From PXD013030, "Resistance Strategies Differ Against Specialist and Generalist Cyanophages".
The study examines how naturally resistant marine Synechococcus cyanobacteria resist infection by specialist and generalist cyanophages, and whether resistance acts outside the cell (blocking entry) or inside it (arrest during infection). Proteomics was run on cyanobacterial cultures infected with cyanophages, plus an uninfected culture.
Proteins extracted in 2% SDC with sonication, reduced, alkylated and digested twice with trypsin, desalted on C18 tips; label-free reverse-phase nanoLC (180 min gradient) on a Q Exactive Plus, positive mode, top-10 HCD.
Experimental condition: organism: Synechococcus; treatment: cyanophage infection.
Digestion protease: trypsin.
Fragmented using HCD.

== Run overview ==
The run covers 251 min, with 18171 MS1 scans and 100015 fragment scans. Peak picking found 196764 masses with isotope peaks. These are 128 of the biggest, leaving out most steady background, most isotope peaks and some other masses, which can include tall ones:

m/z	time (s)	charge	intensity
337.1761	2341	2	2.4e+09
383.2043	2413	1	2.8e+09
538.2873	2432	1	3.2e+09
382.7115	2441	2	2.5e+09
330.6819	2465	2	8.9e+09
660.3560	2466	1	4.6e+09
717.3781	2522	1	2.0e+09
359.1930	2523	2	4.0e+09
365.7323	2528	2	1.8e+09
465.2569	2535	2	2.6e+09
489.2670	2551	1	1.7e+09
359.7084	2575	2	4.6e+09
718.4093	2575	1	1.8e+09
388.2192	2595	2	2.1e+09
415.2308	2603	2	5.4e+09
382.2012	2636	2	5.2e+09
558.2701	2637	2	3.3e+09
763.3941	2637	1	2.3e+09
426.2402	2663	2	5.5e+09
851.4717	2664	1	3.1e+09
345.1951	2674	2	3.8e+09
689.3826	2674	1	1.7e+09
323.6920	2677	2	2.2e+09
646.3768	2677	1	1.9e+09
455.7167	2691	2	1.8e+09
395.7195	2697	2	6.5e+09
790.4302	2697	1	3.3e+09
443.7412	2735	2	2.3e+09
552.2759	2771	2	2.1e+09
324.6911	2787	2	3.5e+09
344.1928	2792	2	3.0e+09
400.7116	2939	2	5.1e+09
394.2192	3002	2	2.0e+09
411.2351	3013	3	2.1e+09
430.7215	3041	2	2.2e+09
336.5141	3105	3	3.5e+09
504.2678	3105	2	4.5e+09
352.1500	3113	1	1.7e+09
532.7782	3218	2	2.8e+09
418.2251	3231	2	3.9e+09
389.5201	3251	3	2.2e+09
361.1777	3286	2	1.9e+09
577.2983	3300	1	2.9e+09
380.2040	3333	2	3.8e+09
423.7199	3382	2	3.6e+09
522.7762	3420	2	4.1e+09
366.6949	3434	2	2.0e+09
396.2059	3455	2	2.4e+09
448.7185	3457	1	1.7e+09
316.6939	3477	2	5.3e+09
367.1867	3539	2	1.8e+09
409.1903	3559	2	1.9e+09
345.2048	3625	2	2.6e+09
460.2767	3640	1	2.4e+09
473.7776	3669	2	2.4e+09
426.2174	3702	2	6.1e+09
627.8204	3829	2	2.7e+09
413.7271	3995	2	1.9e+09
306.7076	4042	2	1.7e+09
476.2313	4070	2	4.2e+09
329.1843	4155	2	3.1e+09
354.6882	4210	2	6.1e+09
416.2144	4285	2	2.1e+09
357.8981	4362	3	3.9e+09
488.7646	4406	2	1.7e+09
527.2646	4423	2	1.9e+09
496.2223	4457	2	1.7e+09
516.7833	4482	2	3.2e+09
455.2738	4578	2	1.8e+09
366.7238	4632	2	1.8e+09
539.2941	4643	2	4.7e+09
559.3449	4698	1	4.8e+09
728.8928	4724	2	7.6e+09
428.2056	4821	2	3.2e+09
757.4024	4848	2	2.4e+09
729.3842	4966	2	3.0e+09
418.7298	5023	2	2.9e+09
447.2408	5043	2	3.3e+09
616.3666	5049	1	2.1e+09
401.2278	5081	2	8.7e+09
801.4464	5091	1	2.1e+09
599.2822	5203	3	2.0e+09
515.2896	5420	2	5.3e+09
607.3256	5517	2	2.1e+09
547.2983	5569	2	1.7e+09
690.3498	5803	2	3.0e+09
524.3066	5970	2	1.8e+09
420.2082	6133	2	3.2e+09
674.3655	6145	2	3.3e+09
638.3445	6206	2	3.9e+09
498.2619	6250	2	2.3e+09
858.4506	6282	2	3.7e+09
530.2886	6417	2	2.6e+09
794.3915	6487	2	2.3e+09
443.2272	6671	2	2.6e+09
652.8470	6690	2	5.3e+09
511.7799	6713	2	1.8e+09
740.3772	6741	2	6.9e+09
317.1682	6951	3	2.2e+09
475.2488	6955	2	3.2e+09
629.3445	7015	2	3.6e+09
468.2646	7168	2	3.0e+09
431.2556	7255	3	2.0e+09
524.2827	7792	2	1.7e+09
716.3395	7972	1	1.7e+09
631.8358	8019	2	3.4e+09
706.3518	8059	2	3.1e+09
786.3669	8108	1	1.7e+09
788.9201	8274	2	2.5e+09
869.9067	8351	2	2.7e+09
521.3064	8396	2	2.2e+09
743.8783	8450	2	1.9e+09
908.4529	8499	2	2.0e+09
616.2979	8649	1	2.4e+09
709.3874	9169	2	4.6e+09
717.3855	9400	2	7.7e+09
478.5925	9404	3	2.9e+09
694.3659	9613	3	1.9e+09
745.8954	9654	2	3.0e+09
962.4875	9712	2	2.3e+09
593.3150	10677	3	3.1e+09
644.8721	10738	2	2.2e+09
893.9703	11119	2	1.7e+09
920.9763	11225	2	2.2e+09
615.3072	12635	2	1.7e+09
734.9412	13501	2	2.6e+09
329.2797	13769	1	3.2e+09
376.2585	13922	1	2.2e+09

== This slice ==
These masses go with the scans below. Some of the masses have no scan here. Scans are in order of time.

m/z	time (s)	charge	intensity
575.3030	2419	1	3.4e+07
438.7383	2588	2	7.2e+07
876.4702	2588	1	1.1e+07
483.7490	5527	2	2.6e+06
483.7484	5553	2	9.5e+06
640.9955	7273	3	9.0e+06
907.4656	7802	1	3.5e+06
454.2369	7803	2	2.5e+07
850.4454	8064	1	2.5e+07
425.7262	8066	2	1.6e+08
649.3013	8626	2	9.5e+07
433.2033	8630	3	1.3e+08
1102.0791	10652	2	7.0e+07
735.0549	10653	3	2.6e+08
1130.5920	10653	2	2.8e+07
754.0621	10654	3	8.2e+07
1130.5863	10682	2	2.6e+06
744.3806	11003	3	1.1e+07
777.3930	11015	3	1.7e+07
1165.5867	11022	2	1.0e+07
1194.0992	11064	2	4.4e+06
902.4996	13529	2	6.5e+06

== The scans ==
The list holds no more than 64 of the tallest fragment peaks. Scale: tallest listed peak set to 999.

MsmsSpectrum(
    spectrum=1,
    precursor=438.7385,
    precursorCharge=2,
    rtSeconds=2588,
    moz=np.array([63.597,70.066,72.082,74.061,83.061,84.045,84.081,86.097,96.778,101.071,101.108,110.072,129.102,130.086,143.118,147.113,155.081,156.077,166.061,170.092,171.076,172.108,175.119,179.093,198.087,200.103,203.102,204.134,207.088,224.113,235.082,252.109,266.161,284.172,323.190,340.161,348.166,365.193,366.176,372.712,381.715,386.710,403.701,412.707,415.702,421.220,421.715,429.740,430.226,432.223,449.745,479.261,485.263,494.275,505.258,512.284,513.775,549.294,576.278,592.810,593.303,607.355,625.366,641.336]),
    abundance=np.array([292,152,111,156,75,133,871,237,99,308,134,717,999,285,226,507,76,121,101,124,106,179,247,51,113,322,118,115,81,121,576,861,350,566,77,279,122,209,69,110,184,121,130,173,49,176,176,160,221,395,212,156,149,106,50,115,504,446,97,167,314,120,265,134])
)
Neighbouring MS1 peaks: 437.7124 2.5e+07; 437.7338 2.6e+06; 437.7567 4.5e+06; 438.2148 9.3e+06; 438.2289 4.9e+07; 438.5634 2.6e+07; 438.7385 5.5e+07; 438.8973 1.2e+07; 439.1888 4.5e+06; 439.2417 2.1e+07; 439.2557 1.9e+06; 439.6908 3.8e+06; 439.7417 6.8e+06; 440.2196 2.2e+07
Labelled peaks:
84.08 immonium K-17
86.10 immonium L/I
101.11 immonium K
110.07 immonium H
129.10 y1-18
130.09 y1-17
147.11 y1
224.11 a2
235.08 b2-17
252.11 b2
266.16 y2-18
284.17 y2
348.17 b3-17
365.19 b3
366.18 internal LDH
372.71 y6-18^2
381.72 y6^2
430.23 p-17^2
479.26 internal HLLD
494.28 y4-18
512.28 y4
576.28 b5-17
593.30 b5
607.36 y5-18
625.37 y5
Candidate: NHLLDHK (99%)

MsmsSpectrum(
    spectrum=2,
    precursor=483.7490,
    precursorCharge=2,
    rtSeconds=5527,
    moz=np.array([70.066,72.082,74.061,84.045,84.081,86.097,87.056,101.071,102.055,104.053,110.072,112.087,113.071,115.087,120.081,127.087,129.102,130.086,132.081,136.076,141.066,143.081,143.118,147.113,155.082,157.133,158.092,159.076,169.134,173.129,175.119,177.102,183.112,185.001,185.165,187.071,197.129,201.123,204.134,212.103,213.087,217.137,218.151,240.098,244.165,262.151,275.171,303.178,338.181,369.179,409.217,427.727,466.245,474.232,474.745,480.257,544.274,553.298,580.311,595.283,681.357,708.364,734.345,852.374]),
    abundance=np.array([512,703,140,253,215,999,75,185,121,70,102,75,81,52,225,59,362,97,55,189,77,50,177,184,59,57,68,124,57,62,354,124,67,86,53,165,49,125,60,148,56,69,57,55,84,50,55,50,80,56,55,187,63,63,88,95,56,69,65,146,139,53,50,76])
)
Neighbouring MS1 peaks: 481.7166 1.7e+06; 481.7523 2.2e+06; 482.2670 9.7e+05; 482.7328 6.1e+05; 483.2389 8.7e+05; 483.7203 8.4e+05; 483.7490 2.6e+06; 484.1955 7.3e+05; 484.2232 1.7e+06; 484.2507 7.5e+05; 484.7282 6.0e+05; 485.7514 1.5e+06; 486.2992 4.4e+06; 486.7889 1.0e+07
Labelled peaks:
72.08 immonium V
74.06 immonium T
84.05 immonium E-18
86.10 immonium L/I
102.06 immonium E
112.09 immonium R-17
136.08 immonium Y
158.09 y1-17
159.08 a2
175.12 y1
187.07 b2
338.18 y2
369.18 b4-18
474.75 p-18^2
580.31 y4
681.36 y5
Candidate: GEVTLEYR (75%)

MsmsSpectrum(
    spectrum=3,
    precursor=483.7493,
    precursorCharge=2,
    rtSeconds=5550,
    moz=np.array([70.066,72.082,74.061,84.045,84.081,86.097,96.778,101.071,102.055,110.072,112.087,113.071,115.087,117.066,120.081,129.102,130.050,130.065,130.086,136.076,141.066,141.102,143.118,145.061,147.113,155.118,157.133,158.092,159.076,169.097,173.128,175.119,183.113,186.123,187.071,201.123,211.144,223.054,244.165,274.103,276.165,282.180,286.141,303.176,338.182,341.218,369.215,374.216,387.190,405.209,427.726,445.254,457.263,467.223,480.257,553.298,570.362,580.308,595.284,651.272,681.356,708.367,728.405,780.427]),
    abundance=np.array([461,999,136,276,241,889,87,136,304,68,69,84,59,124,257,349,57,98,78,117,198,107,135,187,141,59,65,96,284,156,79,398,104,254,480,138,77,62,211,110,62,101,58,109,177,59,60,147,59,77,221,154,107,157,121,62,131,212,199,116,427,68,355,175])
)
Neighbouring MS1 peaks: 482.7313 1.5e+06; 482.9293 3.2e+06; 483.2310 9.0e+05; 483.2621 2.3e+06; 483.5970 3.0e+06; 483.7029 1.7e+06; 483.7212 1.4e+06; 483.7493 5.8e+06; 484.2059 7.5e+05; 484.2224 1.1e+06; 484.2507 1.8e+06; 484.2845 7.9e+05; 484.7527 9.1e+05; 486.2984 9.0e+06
Labelled peaks:
72.08 immonium V
74.06 immonium T
84.05 immonium E-18
86.10 immonium L/I
102.06 immonium E
112.09 immonium R-17
136.08 immonium Y
158.09 y1-17
159.08 a2
175.12 y1
187.07 b2
286.14 b3
338.18 y2
387.19 b4
467.22 y3
580.31 y4
681.36 y5
780.43 y6
Candidate: GEVTLEYR (99%)

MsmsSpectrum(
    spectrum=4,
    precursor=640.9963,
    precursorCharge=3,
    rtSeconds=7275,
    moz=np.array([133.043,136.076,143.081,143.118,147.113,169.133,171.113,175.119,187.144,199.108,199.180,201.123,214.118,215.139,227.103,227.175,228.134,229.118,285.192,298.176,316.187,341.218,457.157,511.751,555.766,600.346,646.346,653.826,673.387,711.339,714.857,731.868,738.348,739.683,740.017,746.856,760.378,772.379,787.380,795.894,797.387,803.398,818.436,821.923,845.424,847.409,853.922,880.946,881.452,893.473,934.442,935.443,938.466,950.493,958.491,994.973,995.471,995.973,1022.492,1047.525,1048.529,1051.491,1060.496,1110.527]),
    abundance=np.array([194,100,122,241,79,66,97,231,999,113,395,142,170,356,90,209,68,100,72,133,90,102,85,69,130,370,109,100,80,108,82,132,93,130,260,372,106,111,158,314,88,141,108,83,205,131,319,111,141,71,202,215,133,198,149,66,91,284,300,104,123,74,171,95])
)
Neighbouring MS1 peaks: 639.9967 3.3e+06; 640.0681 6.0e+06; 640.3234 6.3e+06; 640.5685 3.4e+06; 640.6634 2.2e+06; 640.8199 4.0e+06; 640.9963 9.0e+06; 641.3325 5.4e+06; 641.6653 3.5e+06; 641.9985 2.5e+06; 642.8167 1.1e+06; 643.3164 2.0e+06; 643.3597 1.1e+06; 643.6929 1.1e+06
Labelled peaks:
175.12 y1
187.14 a2
215.14 b2
228.13 internal GIG
298.18 b3-18
316.19 b3
511.75 y9^2
646.35 y5
653.83 y12^2
711.34 y13^2
714.86 y14-64^2
738.35 y14-17^2
746.86 y14^2
803.40 y15^2
818.44 y7
821.92 y16-64^2
853.92 y16^2
958.49 y9-64
1022.49 y9
Candidate: TLTIADNGIGM[Oxidation]TADEVKR (99%)

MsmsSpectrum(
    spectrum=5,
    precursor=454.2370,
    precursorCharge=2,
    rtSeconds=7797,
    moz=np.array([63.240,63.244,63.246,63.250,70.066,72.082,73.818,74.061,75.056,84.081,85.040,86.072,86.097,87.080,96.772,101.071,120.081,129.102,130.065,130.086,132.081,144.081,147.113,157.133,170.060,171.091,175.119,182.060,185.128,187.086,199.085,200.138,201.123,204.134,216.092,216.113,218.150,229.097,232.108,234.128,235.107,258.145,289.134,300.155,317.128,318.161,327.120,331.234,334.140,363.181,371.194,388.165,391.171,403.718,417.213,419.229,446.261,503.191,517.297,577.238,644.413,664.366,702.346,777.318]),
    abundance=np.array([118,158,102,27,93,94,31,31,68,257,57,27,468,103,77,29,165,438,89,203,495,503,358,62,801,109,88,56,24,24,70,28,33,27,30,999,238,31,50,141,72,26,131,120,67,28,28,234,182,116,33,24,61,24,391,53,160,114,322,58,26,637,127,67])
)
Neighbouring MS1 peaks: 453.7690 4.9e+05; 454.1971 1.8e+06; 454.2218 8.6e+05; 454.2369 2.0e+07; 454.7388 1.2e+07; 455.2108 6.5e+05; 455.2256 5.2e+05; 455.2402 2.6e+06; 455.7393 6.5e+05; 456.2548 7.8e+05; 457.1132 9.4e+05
Labelled peaks:
84.08 immonium K-17
86.10 immonium L/I
120.08 immonium F
129.10 y1-18
130.09 y1-17
147.11 y1
157.13 internal LA-28
185.13 internal LA
200.14 y2-18
201.12 y2-17
216.11 a1
218.15 y2
300.16 internal ADL
331.23 y3
334.14 internal FAD
363.18 a2
371.19 internal ADLA
391.17 b2
446.26 y4
517.30 y5
577.24 b4
664.37 y6
Candidate: [Carbamidomethyl]-WFADLAK (90%)

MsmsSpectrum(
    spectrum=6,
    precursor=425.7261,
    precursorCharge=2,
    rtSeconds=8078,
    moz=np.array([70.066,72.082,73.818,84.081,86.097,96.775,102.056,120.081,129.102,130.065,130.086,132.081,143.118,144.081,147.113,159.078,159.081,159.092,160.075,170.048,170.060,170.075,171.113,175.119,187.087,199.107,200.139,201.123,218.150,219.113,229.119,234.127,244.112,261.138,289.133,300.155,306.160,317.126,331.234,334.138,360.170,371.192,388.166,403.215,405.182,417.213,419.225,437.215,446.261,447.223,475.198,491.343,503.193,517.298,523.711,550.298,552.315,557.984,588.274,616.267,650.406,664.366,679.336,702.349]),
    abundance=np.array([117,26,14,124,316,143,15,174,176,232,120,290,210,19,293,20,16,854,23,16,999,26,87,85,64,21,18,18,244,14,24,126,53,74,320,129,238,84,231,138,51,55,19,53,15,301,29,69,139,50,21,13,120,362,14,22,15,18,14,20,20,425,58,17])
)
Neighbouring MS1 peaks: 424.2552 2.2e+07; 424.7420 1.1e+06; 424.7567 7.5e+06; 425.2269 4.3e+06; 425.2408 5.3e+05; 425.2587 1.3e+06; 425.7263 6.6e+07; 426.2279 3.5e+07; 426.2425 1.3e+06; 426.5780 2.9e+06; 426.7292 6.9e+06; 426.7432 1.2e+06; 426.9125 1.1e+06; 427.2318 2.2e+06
Against scan 5, this peptide measures about 57.02 Da lighter. Recurring here: that scan's y1, y2, y3, y4, y5 and y6.
Labelled peaks:
84.08 immonium K-17
86.10 immonium L/I
120.08 immonium F
129.10 y1-18
130.09 y1-17
147.11 y1
159.09 immonium W
200.14 y2-18
201.12 y2-17
218.15 y2
219.11 internal FA
229.12 internal DL
300.16 internal ADL
306.16 a2
331.23 y3
334.14 internal FAD
371.19 internal ADLA
417.21 p-17^2
446.26 y4
447.22 internal FADL
517.30 y5
664.37 y6
Candidate: WFADLAK (99%)

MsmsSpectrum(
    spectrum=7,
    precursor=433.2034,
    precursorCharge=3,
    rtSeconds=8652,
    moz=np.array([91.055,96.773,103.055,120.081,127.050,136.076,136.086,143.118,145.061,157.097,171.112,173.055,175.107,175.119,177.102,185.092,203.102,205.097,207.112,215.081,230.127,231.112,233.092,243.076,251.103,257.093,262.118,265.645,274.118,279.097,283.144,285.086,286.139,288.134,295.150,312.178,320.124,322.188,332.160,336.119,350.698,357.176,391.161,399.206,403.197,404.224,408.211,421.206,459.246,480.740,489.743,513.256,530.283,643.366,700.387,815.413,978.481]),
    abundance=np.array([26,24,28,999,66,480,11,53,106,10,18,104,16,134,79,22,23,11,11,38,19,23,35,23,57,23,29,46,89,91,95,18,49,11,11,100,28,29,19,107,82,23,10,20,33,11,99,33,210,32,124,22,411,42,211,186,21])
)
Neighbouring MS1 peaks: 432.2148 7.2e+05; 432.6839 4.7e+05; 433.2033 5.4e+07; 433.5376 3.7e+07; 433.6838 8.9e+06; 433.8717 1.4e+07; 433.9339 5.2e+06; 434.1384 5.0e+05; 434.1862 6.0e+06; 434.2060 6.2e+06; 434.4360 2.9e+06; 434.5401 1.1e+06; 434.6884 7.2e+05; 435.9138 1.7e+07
Labelled peaks:
120.08 immonium F
136.08 immonium Y
143.12 internal GL-28
145.06 a2
171.11 internal GL
173.06 b2
175.12 y1
177.10 internal GF-28
205.10 internal GF
230.13 y3^2
251.10 internal YD-28
265.65 y4^2
279.10 internal YD
286.14 internal DGL
295.15 y2-17
312.18 y2
320.12 b3
322.19 y5^2
336.12 internal YDG
350.70 y6^2
357.18 internal DGLA
399.21 y7-18^2
408.21 y7^2
459.25 y3
480.74 y8-18^2
489.74 y8^2
513.26 y4-17
530.28 y4
643.37 y5
700.39 y6
815.41 y7
978.48 y8
Candidate: DGFYDGLAFHR (99%)

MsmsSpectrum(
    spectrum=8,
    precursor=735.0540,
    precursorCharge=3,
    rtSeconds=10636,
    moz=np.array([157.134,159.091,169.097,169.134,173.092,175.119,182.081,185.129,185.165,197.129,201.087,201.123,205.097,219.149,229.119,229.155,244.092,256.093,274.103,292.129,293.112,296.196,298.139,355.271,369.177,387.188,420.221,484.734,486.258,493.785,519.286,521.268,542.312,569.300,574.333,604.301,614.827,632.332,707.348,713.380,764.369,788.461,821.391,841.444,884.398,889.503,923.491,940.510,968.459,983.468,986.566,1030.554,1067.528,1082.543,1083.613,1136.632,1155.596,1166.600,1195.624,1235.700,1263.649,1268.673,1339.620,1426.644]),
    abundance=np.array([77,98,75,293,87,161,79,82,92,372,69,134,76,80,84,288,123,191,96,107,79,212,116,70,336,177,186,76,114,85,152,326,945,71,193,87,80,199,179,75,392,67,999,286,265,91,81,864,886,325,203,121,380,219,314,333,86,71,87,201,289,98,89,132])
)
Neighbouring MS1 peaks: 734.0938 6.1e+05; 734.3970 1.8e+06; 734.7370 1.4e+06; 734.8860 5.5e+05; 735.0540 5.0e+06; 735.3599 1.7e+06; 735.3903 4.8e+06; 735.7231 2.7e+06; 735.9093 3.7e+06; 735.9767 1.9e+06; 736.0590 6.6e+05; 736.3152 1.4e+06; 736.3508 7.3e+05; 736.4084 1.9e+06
Labelled peaks:
159.09 immonium W
169.13 b3-18^2
175.12 y1
197.13 internal VP
201.12 internal ID-28
205.10 internal FG
229.12 internal ID
244.09 internal DQ
296.20 internal VPV
355.27 b3
420.22 y4
484.73 y9^2
519.29 b9^2
521.27 y5
632.33 y12^2
707.35 y6
713.38 b6
764.37 y7
821.39 y8
841.44 b7
923.49 b8-17
940.51 b8
968.46 y9
1067.53 y10
1136.63 b10
1166.60 y11
1235.70 b11
1263.65 y12
Candidate: KLIDQDQVPVVFGGWTSASR (99%)

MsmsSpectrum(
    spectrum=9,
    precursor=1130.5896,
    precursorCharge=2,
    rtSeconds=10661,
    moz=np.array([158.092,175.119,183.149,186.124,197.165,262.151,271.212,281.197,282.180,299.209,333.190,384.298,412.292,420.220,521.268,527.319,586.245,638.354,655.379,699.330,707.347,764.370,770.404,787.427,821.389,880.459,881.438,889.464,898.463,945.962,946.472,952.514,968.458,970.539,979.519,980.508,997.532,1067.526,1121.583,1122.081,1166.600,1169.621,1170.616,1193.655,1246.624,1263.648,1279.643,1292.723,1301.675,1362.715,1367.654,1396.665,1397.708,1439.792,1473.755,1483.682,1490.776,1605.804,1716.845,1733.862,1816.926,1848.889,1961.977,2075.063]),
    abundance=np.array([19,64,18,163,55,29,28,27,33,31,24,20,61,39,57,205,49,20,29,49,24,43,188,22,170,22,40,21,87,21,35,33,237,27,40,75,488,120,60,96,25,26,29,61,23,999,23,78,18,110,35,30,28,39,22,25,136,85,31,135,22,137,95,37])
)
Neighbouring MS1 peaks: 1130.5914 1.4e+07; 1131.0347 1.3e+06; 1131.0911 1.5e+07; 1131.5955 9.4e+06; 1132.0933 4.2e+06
Relative to scan 8, the neutral mass is about 57.02 Da heavier. Recurring here: scan 8's y5, y6, y7, y8, y9, y10, y11 and y12. Shifted by that mass: scan 8's b3 to 412.29, b6 to 770.40, b7 to 898.46, b8 to 997.53, b10 to 1193.66.
Labelled peaks:
158.09 y1-17
175.12 y1
186.12 b1
262.15 y2
271.21 a2
281.20 b2-18
282.18 b2-17
299.21 b2
333.19 y3
384.30 a3
412.29 b3
420.22 y4
521.27 y5
527.32 b4
638.35 b5-17
655.38 b5
707.35 y6
764.37 y7
770.40 b6
821.39 y8
880.46 b7-18
881.44 b7-17
898.46 b7
968.46 y9
979.52 b8-18
980.51 b8-17
997.53 b8
1067.53 y10
1121.58 p-18^2
1122.08 p-17^2
1166.60 y11
1193.66 b10
1246.62 y12-17
1263.65 y12
1292.72 b11
1362.72 y13
1439.79 b12
1473.76 y14-17
1490.78 y14
1605.80 y15
1716.85 y16-17
1733.86 y16
1848.89 y17
1961.98 y18
2075.06 y19
Candidate: [Carbamidomethyl]-KLIDQDQVPVVFGGWTSASR (85%)

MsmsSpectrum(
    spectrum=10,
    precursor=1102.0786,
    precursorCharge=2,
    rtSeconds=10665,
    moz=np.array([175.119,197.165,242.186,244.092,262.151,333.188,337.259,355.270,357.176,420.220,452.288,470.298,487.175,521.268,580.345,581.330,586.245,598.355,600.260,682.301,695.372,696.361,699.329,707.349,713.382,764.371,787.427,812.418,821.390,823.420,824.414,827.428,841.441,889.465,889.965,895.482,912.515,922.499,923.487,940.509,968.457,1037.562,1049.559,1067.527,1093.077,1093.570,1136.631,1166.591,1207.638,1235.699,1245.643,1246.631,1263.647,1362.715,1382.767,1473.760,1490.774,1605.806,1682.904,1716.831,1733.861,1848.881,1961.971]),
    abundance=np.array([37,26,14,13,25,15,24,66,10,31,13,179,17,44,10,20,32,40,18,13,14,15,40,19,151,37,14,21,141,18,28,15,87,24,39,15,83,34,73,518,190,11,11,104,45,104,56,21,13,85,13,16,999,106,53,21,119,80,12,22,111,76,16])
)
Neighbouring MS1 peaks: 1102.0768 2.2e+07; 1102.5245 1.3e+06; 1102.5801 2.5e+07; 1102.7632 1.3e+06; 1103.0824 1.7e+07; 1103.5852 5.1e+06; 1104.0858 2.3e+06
Same neutral mass as scan 8, at another charge and at about the same time. Shared peaks include scan 8's y5, y6, y7, y8, y9, y10, y11 and y12.
Labelled peaks:
175.12 y1
242.19 b2
244.09 internal DQ
262.15 y2
333.19 y3
337.26 b3-18
355.27 b3
357.18 internal IDQ
420.22 y4
452.29 b4-18
470.30 b4
487.18 internal DQDQ
521.27 y5
580.35 b5-18
581.33 b5-17
598.36 b5
695.37 b6-18
696.36 b6-17
707.35 y6
713.38 b6
764.37 y7
821.39 y8
824.41 b7-17
841.44 b7
912.52 a8
922.50 b8-18
923.49 b8-17
940.51 b8
968.46 y9
1037.56 b9
1067.53 y10
1093.08 p-18^2
1093.57 p-17^2
1136.63 b10
1166.59 y11
1235.70 b11
1245.64 y12-18
1246.63 y12-17
1263.65 y12
1362.72 y13
1382.77 b12
1473.76 y14-17
1490.77 y14
1605.81 y15
1682.90 b15
1716.83 y16-17
1733.86 y16
1848.88 y17
1961.97 y18
Candidate: KLIDQDQVPVVFGGWTSASR (99%)

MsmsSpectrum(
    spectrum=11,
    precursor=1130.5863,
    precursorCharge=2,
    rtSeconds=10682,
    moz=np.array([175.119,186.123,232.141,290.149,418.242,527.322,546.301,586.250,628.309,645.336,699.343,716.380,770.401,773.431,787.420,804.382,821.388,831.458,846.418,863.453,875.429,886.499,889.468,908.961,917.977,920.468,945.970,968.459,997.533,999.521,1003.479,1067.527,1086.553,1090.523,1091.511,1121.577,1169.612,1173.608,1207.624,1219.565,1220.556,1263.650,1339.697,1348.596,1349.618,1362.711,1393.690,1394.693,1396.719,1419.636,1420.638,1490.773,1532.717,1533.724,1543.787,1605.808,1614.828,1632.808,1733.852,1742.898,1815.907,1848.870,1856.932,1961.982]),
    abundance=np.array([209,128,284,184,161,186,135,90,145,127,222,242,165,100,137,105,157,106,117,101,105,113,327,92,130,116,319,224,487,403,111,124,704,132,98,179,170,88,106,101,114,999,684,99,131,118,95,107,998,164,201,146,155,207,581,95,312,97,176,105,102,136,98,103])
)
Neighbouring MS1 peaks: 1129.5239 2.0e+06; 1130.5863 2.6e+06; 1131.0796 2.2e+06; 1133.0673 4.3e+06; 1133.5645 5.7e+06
Labelled peaks:
175.12 y1
186.12 b1
527.32 b4
770.40 b6
821.39 y8
968.46 y9
997.53 b8
1067.53 y10
1121.58 p-18^2
1263.65 y12
1362.71 y13
1490.77 y14
1605.81 y15
1733.85 y16
1848.87 y17
1961.98 y18
Candidate: [Carbamidomethyl]-KLIDQDQVPVVFGGWTSASR (45%); else K[Carbamidomethyl]LIDQDQVPVVFGGWTSASR (45%)
The fragments leave the site open.
Probably mixed in: FAALNQAFGPGVSPENLQSVGR/2 at m/z 1130.08, with y2 232.14, b3 290.15, y4 418.24, y5 546.30, b6 645.34, y7 773.43, b9 920.47, y9 999.52, y10 1086.55, b12 1173.61, y13 1339.70, y14 1396.72, y15 1543.79, y16 1614.83, y18 1856.93

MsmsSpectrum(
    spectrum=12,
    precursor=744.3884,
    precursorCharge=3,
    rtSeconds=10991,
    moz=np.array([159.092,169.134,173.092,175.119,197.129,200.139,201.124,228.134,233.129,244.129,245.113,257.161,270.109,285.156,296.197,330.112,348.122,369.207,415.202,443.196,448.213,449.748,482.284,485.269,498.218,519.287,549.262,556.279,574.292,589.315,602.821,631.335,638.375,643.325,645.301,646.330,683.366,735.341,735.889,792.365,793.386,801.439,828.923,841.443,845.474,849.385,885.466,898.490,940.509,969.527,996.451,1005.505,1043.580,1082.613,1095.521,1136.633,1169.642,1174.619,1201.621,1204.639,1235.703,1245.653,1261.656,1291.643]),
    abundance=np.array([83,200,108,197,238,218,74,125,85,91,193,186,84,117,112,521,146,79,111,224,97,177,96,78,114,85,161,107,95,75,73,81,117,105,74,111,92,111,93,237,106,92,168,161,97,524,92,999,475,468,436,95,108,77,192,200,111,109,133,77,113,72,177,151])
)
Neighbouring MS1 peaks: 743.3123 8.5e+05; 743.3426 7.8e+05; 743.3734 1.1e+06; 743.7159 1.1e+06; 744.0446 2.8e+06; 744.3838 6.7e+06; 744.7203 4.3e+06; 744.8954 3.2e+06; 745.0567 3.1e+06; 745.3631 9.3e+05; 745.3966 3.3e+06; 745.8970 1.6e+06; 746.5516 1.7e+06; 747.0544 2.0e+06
Labelled peaks:
159.09 immonium W
169.13 b3-18^2
175.12 y1
296.20 internal VPV
448.21 y4
519.29 b9^2
549.26 y5
646.33 y12^2
735.34 y6
792.37 y7
841.44 b7
849.39 y8
940.51 b8
996.45 y9
1095.52 y10
1136.63 b10
1235.70 b11
1291.64 y12
Candidate: KLIDQDQVPVVFGGWTSAS[Formyl]R (45%); else KLIDQDQVPVVFGGWTS[Formyl]ASR (40%)
The fragments leave the site open.

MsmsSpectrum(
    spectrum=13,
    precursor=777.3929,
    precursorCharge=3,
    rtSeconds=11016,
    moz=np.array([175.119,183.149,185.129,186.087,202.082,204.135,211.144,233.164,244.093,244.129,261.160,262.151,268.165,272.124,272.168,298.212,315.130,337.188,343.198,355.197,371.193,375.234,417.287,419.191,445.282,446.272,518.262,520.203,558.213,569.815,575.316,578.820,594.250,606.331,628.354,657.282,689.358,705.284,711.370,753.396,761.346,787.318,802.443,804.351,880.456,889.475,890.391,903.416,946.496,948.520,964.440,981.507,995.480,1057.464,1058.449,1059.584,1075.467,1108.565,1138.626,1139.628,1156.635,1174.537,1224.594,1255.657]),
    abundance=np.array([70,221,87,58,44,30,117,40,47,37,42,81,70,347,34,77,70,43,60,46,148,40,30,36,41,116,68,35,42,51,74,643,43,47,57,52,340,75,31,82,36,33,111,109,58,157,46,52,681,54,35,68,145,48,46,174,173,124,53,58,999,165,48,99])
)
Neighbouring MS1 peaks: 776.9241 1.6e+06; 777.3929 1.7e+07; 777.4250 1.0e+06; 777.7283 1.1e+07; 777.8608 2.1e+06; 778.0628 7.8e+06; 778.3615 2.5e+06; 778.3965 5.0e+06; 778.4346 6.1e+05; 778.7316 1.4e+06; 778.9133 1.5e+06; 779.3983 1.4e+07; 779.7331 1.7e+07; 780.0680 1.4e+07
Labelled peaks:
175.12 y1
183.15 internal PL-28
185.13 internal AI
186.09 internal GQ
211.14 internal PL
244.09 internal DQ
244.13 a3
262.15 y2
268.17 internal PLG
272.12 b3
315.13 internal QEG
343.20 a4
355.20 internal PLGS
371.19 b4
375.23 y3
446.27 y4
518.26 b5
520.20 internal FDQE
569.82 y11-18^2
575.32 y5
578.82 y11^2
628.35 y12^2
689.36 y6
761.35 b7
802.44 y7
889.48 y8
890.39 b8
946.50 y9
1057.46 b10-18
1058.45 b10-17
1059.58 y10
1075.47 b10
1138.63 y11-18
1139.63 y11-18 iso1
1156.64 y11
1174.54 b11
Candidate: GDVVFDQEGQVPLGSINEAISR (99%)

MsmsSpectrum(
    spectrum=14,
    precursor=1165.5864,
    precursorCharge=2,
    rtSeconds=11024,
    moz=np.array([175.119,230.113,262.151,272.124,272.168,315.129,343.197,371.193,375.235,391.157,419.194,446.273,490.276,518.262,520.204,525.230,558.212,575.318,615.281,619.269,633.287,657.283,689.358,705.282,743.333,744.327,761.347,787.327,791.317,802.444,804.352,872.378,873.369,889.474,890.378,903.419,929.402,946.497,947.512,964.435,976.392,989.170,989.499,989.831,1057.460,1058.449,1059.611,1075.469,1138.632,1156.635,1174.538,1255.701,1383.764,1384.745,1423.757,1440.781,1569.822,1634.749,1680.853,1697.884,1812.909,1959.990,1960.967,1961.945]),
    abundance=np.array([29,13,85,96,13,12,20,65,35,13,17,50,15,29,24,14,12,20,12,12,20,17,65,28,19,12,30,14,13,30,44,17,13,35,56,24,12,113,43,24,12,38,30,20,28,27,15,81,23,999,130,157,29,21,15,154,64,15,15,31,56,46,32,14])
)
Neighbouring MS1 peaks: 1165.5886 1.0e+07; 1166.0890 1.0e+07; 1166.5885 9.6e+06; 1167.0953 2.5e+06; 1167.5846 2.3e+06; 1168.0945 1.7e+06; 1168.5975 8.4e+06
Same neutral mass as scan 13, in a different charge state and at about the same time. The peaks in common include scan 13's y3, y4, y5, y6, y7, y8, y9 and y11.
Labelled peaks:
175.12 y1
262.15 y2
272.12 b3
315.13 internal QEG
343.20 a4
371.19 b4
375.24 y3
446.27 y4
518.26 b5
520.20 internal FDQE
575.32 y5
615.28 b6-18
633.29 b6
689.36 y6
743.33 b7-18
744.33 b7-17
761.35 b7
802.44 y7
872.38 b8-18
873.37 b8-17
889.47 y8
929.40 b9-18
946.50 y9
1057.46 b10-18
1058.45 b10-17
1075.47 b10
1138.63 y11-18
1156.64 y11
1174.54 b11
1255.70 y12
1383.76 y13
1423.76 y14-17
1440.78 y14
1569.82 y15
1680.85 y16-17
1697.88 y16
1812.91 y17
1959.99 y18
Candidate: GDVVFDQEGQVPLGSINEAISR (99%)

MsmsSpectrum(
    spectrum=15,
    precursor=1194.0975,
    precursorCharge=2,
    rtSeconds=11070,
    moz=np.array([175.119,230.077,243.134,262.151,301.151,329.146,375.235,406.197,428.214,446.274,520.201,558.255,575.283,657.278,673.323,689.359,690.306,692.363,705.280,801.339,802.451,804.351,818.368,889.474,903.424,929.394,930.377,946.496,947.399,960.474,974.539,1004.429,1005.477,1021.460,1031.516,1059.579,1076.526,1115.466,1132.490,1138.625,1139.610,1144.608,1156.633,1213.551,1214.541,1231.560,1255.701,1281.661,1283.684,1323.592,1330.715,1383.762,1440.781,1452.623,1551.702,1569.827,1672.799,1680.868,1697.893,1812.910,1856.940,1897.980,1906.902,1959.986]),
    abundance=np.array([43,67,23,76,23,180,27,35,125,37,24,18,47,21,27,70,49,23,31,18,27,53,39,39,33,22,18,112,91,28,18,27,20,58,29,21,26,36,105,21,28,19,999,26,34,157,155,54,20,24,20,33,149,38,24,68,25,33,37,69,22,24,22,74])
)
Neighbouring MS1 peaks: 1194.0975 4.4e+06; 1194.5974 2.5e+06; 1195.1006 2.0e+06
Labelled peaks:
175.12 y1
230.08 b2
262.15 y2
301.15 a3
329.15 b3
375.24 y3
428.21 b4
446.27 y4
520.20 internal FDQE
575.28 b5
689.36 y6
690.31 b6
801.34 b7-17
818.37 b7
889.47 y8
929.39 b8-18
930.38 b8-17
946.50 y9
1004.43 b9
1059.58 y10
1115.47 b10-17
1132.49 b10
1138.63 y11-18
1139.61 y11-17
1156.63 y11
1213.55 b11-18
1214.54 b11-17
1231.56 b11
1255.70 y12
1383.76 y13
1440.78 y14
1569.83 y15
1680.87 y16-17
1697.89 y16
1959.99 y18
Candidate: [Carbamidomethyl]-GDVVFDQEGQVPLGSINEAISR (45%); else GD[Carbamidomethyl]VVFDQEGQVPLGSINEAISR (25%)
The fragments leave the site open.

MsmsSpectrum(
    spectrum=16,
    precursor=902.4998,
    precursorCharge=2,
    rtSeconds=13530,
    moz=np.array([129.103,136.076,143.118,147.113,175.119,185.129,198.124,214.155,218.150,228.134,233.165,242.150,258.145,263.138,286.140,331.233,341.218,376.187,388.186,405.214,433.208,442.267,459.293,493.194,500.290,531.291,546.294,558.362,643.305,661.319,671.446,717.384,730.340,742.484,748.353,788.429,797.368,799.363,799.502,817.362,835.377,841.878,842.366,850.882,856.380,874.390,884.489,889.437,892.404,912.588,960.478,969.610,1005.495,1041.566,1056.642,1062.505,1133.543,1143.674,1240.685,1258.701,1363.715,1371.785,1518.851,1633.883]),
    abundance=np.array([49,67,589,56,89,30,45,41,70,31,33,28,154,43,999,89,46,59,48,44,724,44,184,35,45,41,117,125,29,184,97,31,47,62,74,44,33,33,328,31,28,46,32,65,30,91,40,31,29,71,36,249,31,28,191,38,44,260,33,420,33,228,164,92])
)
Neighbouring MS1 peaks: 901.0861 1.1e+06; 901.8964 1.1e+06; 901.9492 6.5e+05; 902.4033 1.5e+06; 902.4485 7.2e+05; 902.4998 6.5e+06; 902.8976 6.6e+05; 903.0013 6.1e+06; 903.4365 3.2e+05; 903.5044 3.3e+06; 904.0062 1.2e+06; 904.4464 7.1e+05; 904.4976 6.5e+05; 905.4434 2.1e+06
Labelled peaks:
129.10 y1-18
143.12 a1
147.11 y1
185.13 internal AL
214.16 internal QL-28
218.15 y2
228.13 internal VQ
242.15 internal QL
258.15 a2
286.14 b2
331.23 y3
341.22 internal LVQ
376.19 internal DFL
405.21 a3
433.21 b3
442.27 y4-17
459.29 y4
546.29 b4
558.36 y5
643.31 b5-18
661.32 b5
671.45 y6
730.34 b6-18
742.48 y7
748.35 b6
799.50 y8
835.38 b7
874.39 b8-18
892.40 b8
912.59 y9
969.61 y10
1005.50 b9
1056.64 y11
1062.51 b10
1133.54 b11
1143.67 y12
1240.69 y13-18
1258.70 y13
1371.79 y14
1518.85 y15
1633.88 y16
Candidate: [Carbamidomethyl]-IDFLDSSGLGALVQLAK (85%)

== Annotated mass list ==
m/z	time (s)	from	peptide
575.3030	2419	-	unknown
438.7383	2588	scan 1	NHLLDHK
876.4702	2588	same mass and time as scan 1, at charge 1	NHLLDHK
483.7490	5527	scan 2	GEVTLEYR (uncertain)
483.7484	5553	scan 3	GEVTLEYR
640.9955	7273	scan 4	TLTIADNGIGM[Oxidation]TADEVKR
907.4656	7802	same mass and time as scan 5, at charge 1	[Carbamidomethyl]-WFADLAK
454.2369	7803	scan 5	[Carbamidomethyl]-WFADLAK
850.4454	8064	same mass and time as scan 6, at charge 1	WFADLAK
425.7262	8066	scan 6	WFADLAK
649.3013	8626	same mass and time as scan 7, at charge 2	DGFYDGLAFHR
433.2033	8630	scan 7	DGFYDGLAFHR
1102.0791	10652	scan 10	KLIDQDQVPVVFGGWTSASR
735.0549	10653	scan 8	KLIDQDQVPVVFGGWTSASR
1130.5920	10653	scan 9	[Carbamidomethyl]-KLIDQDQVPVVFGGWTSASR
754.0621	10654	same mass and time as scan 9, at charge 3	[Carbamidomethyl]-KLIDQDQVPVVFGGWTSASR
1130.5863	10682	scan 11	[Carbamidomethyl]-KLIDQDQVPVVFGGWTSASR (site uncertain)
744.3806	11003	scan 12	KLIDQDQVPVVFGGWTSAS[Formyl]R (site uncertain)
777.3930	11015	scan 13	GDVVFDQEGQVPLGSINEAISR
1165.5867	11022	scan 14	GDVVFDQEGQVPLGSINEAISR
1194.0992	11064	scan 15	[Carbamidomethyl]-GDVVFDQEGQVPLGSINEAISR (only a guess)
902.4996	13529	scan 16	[Carbamidomethyl]-IDFLDSSGLGALVQLAK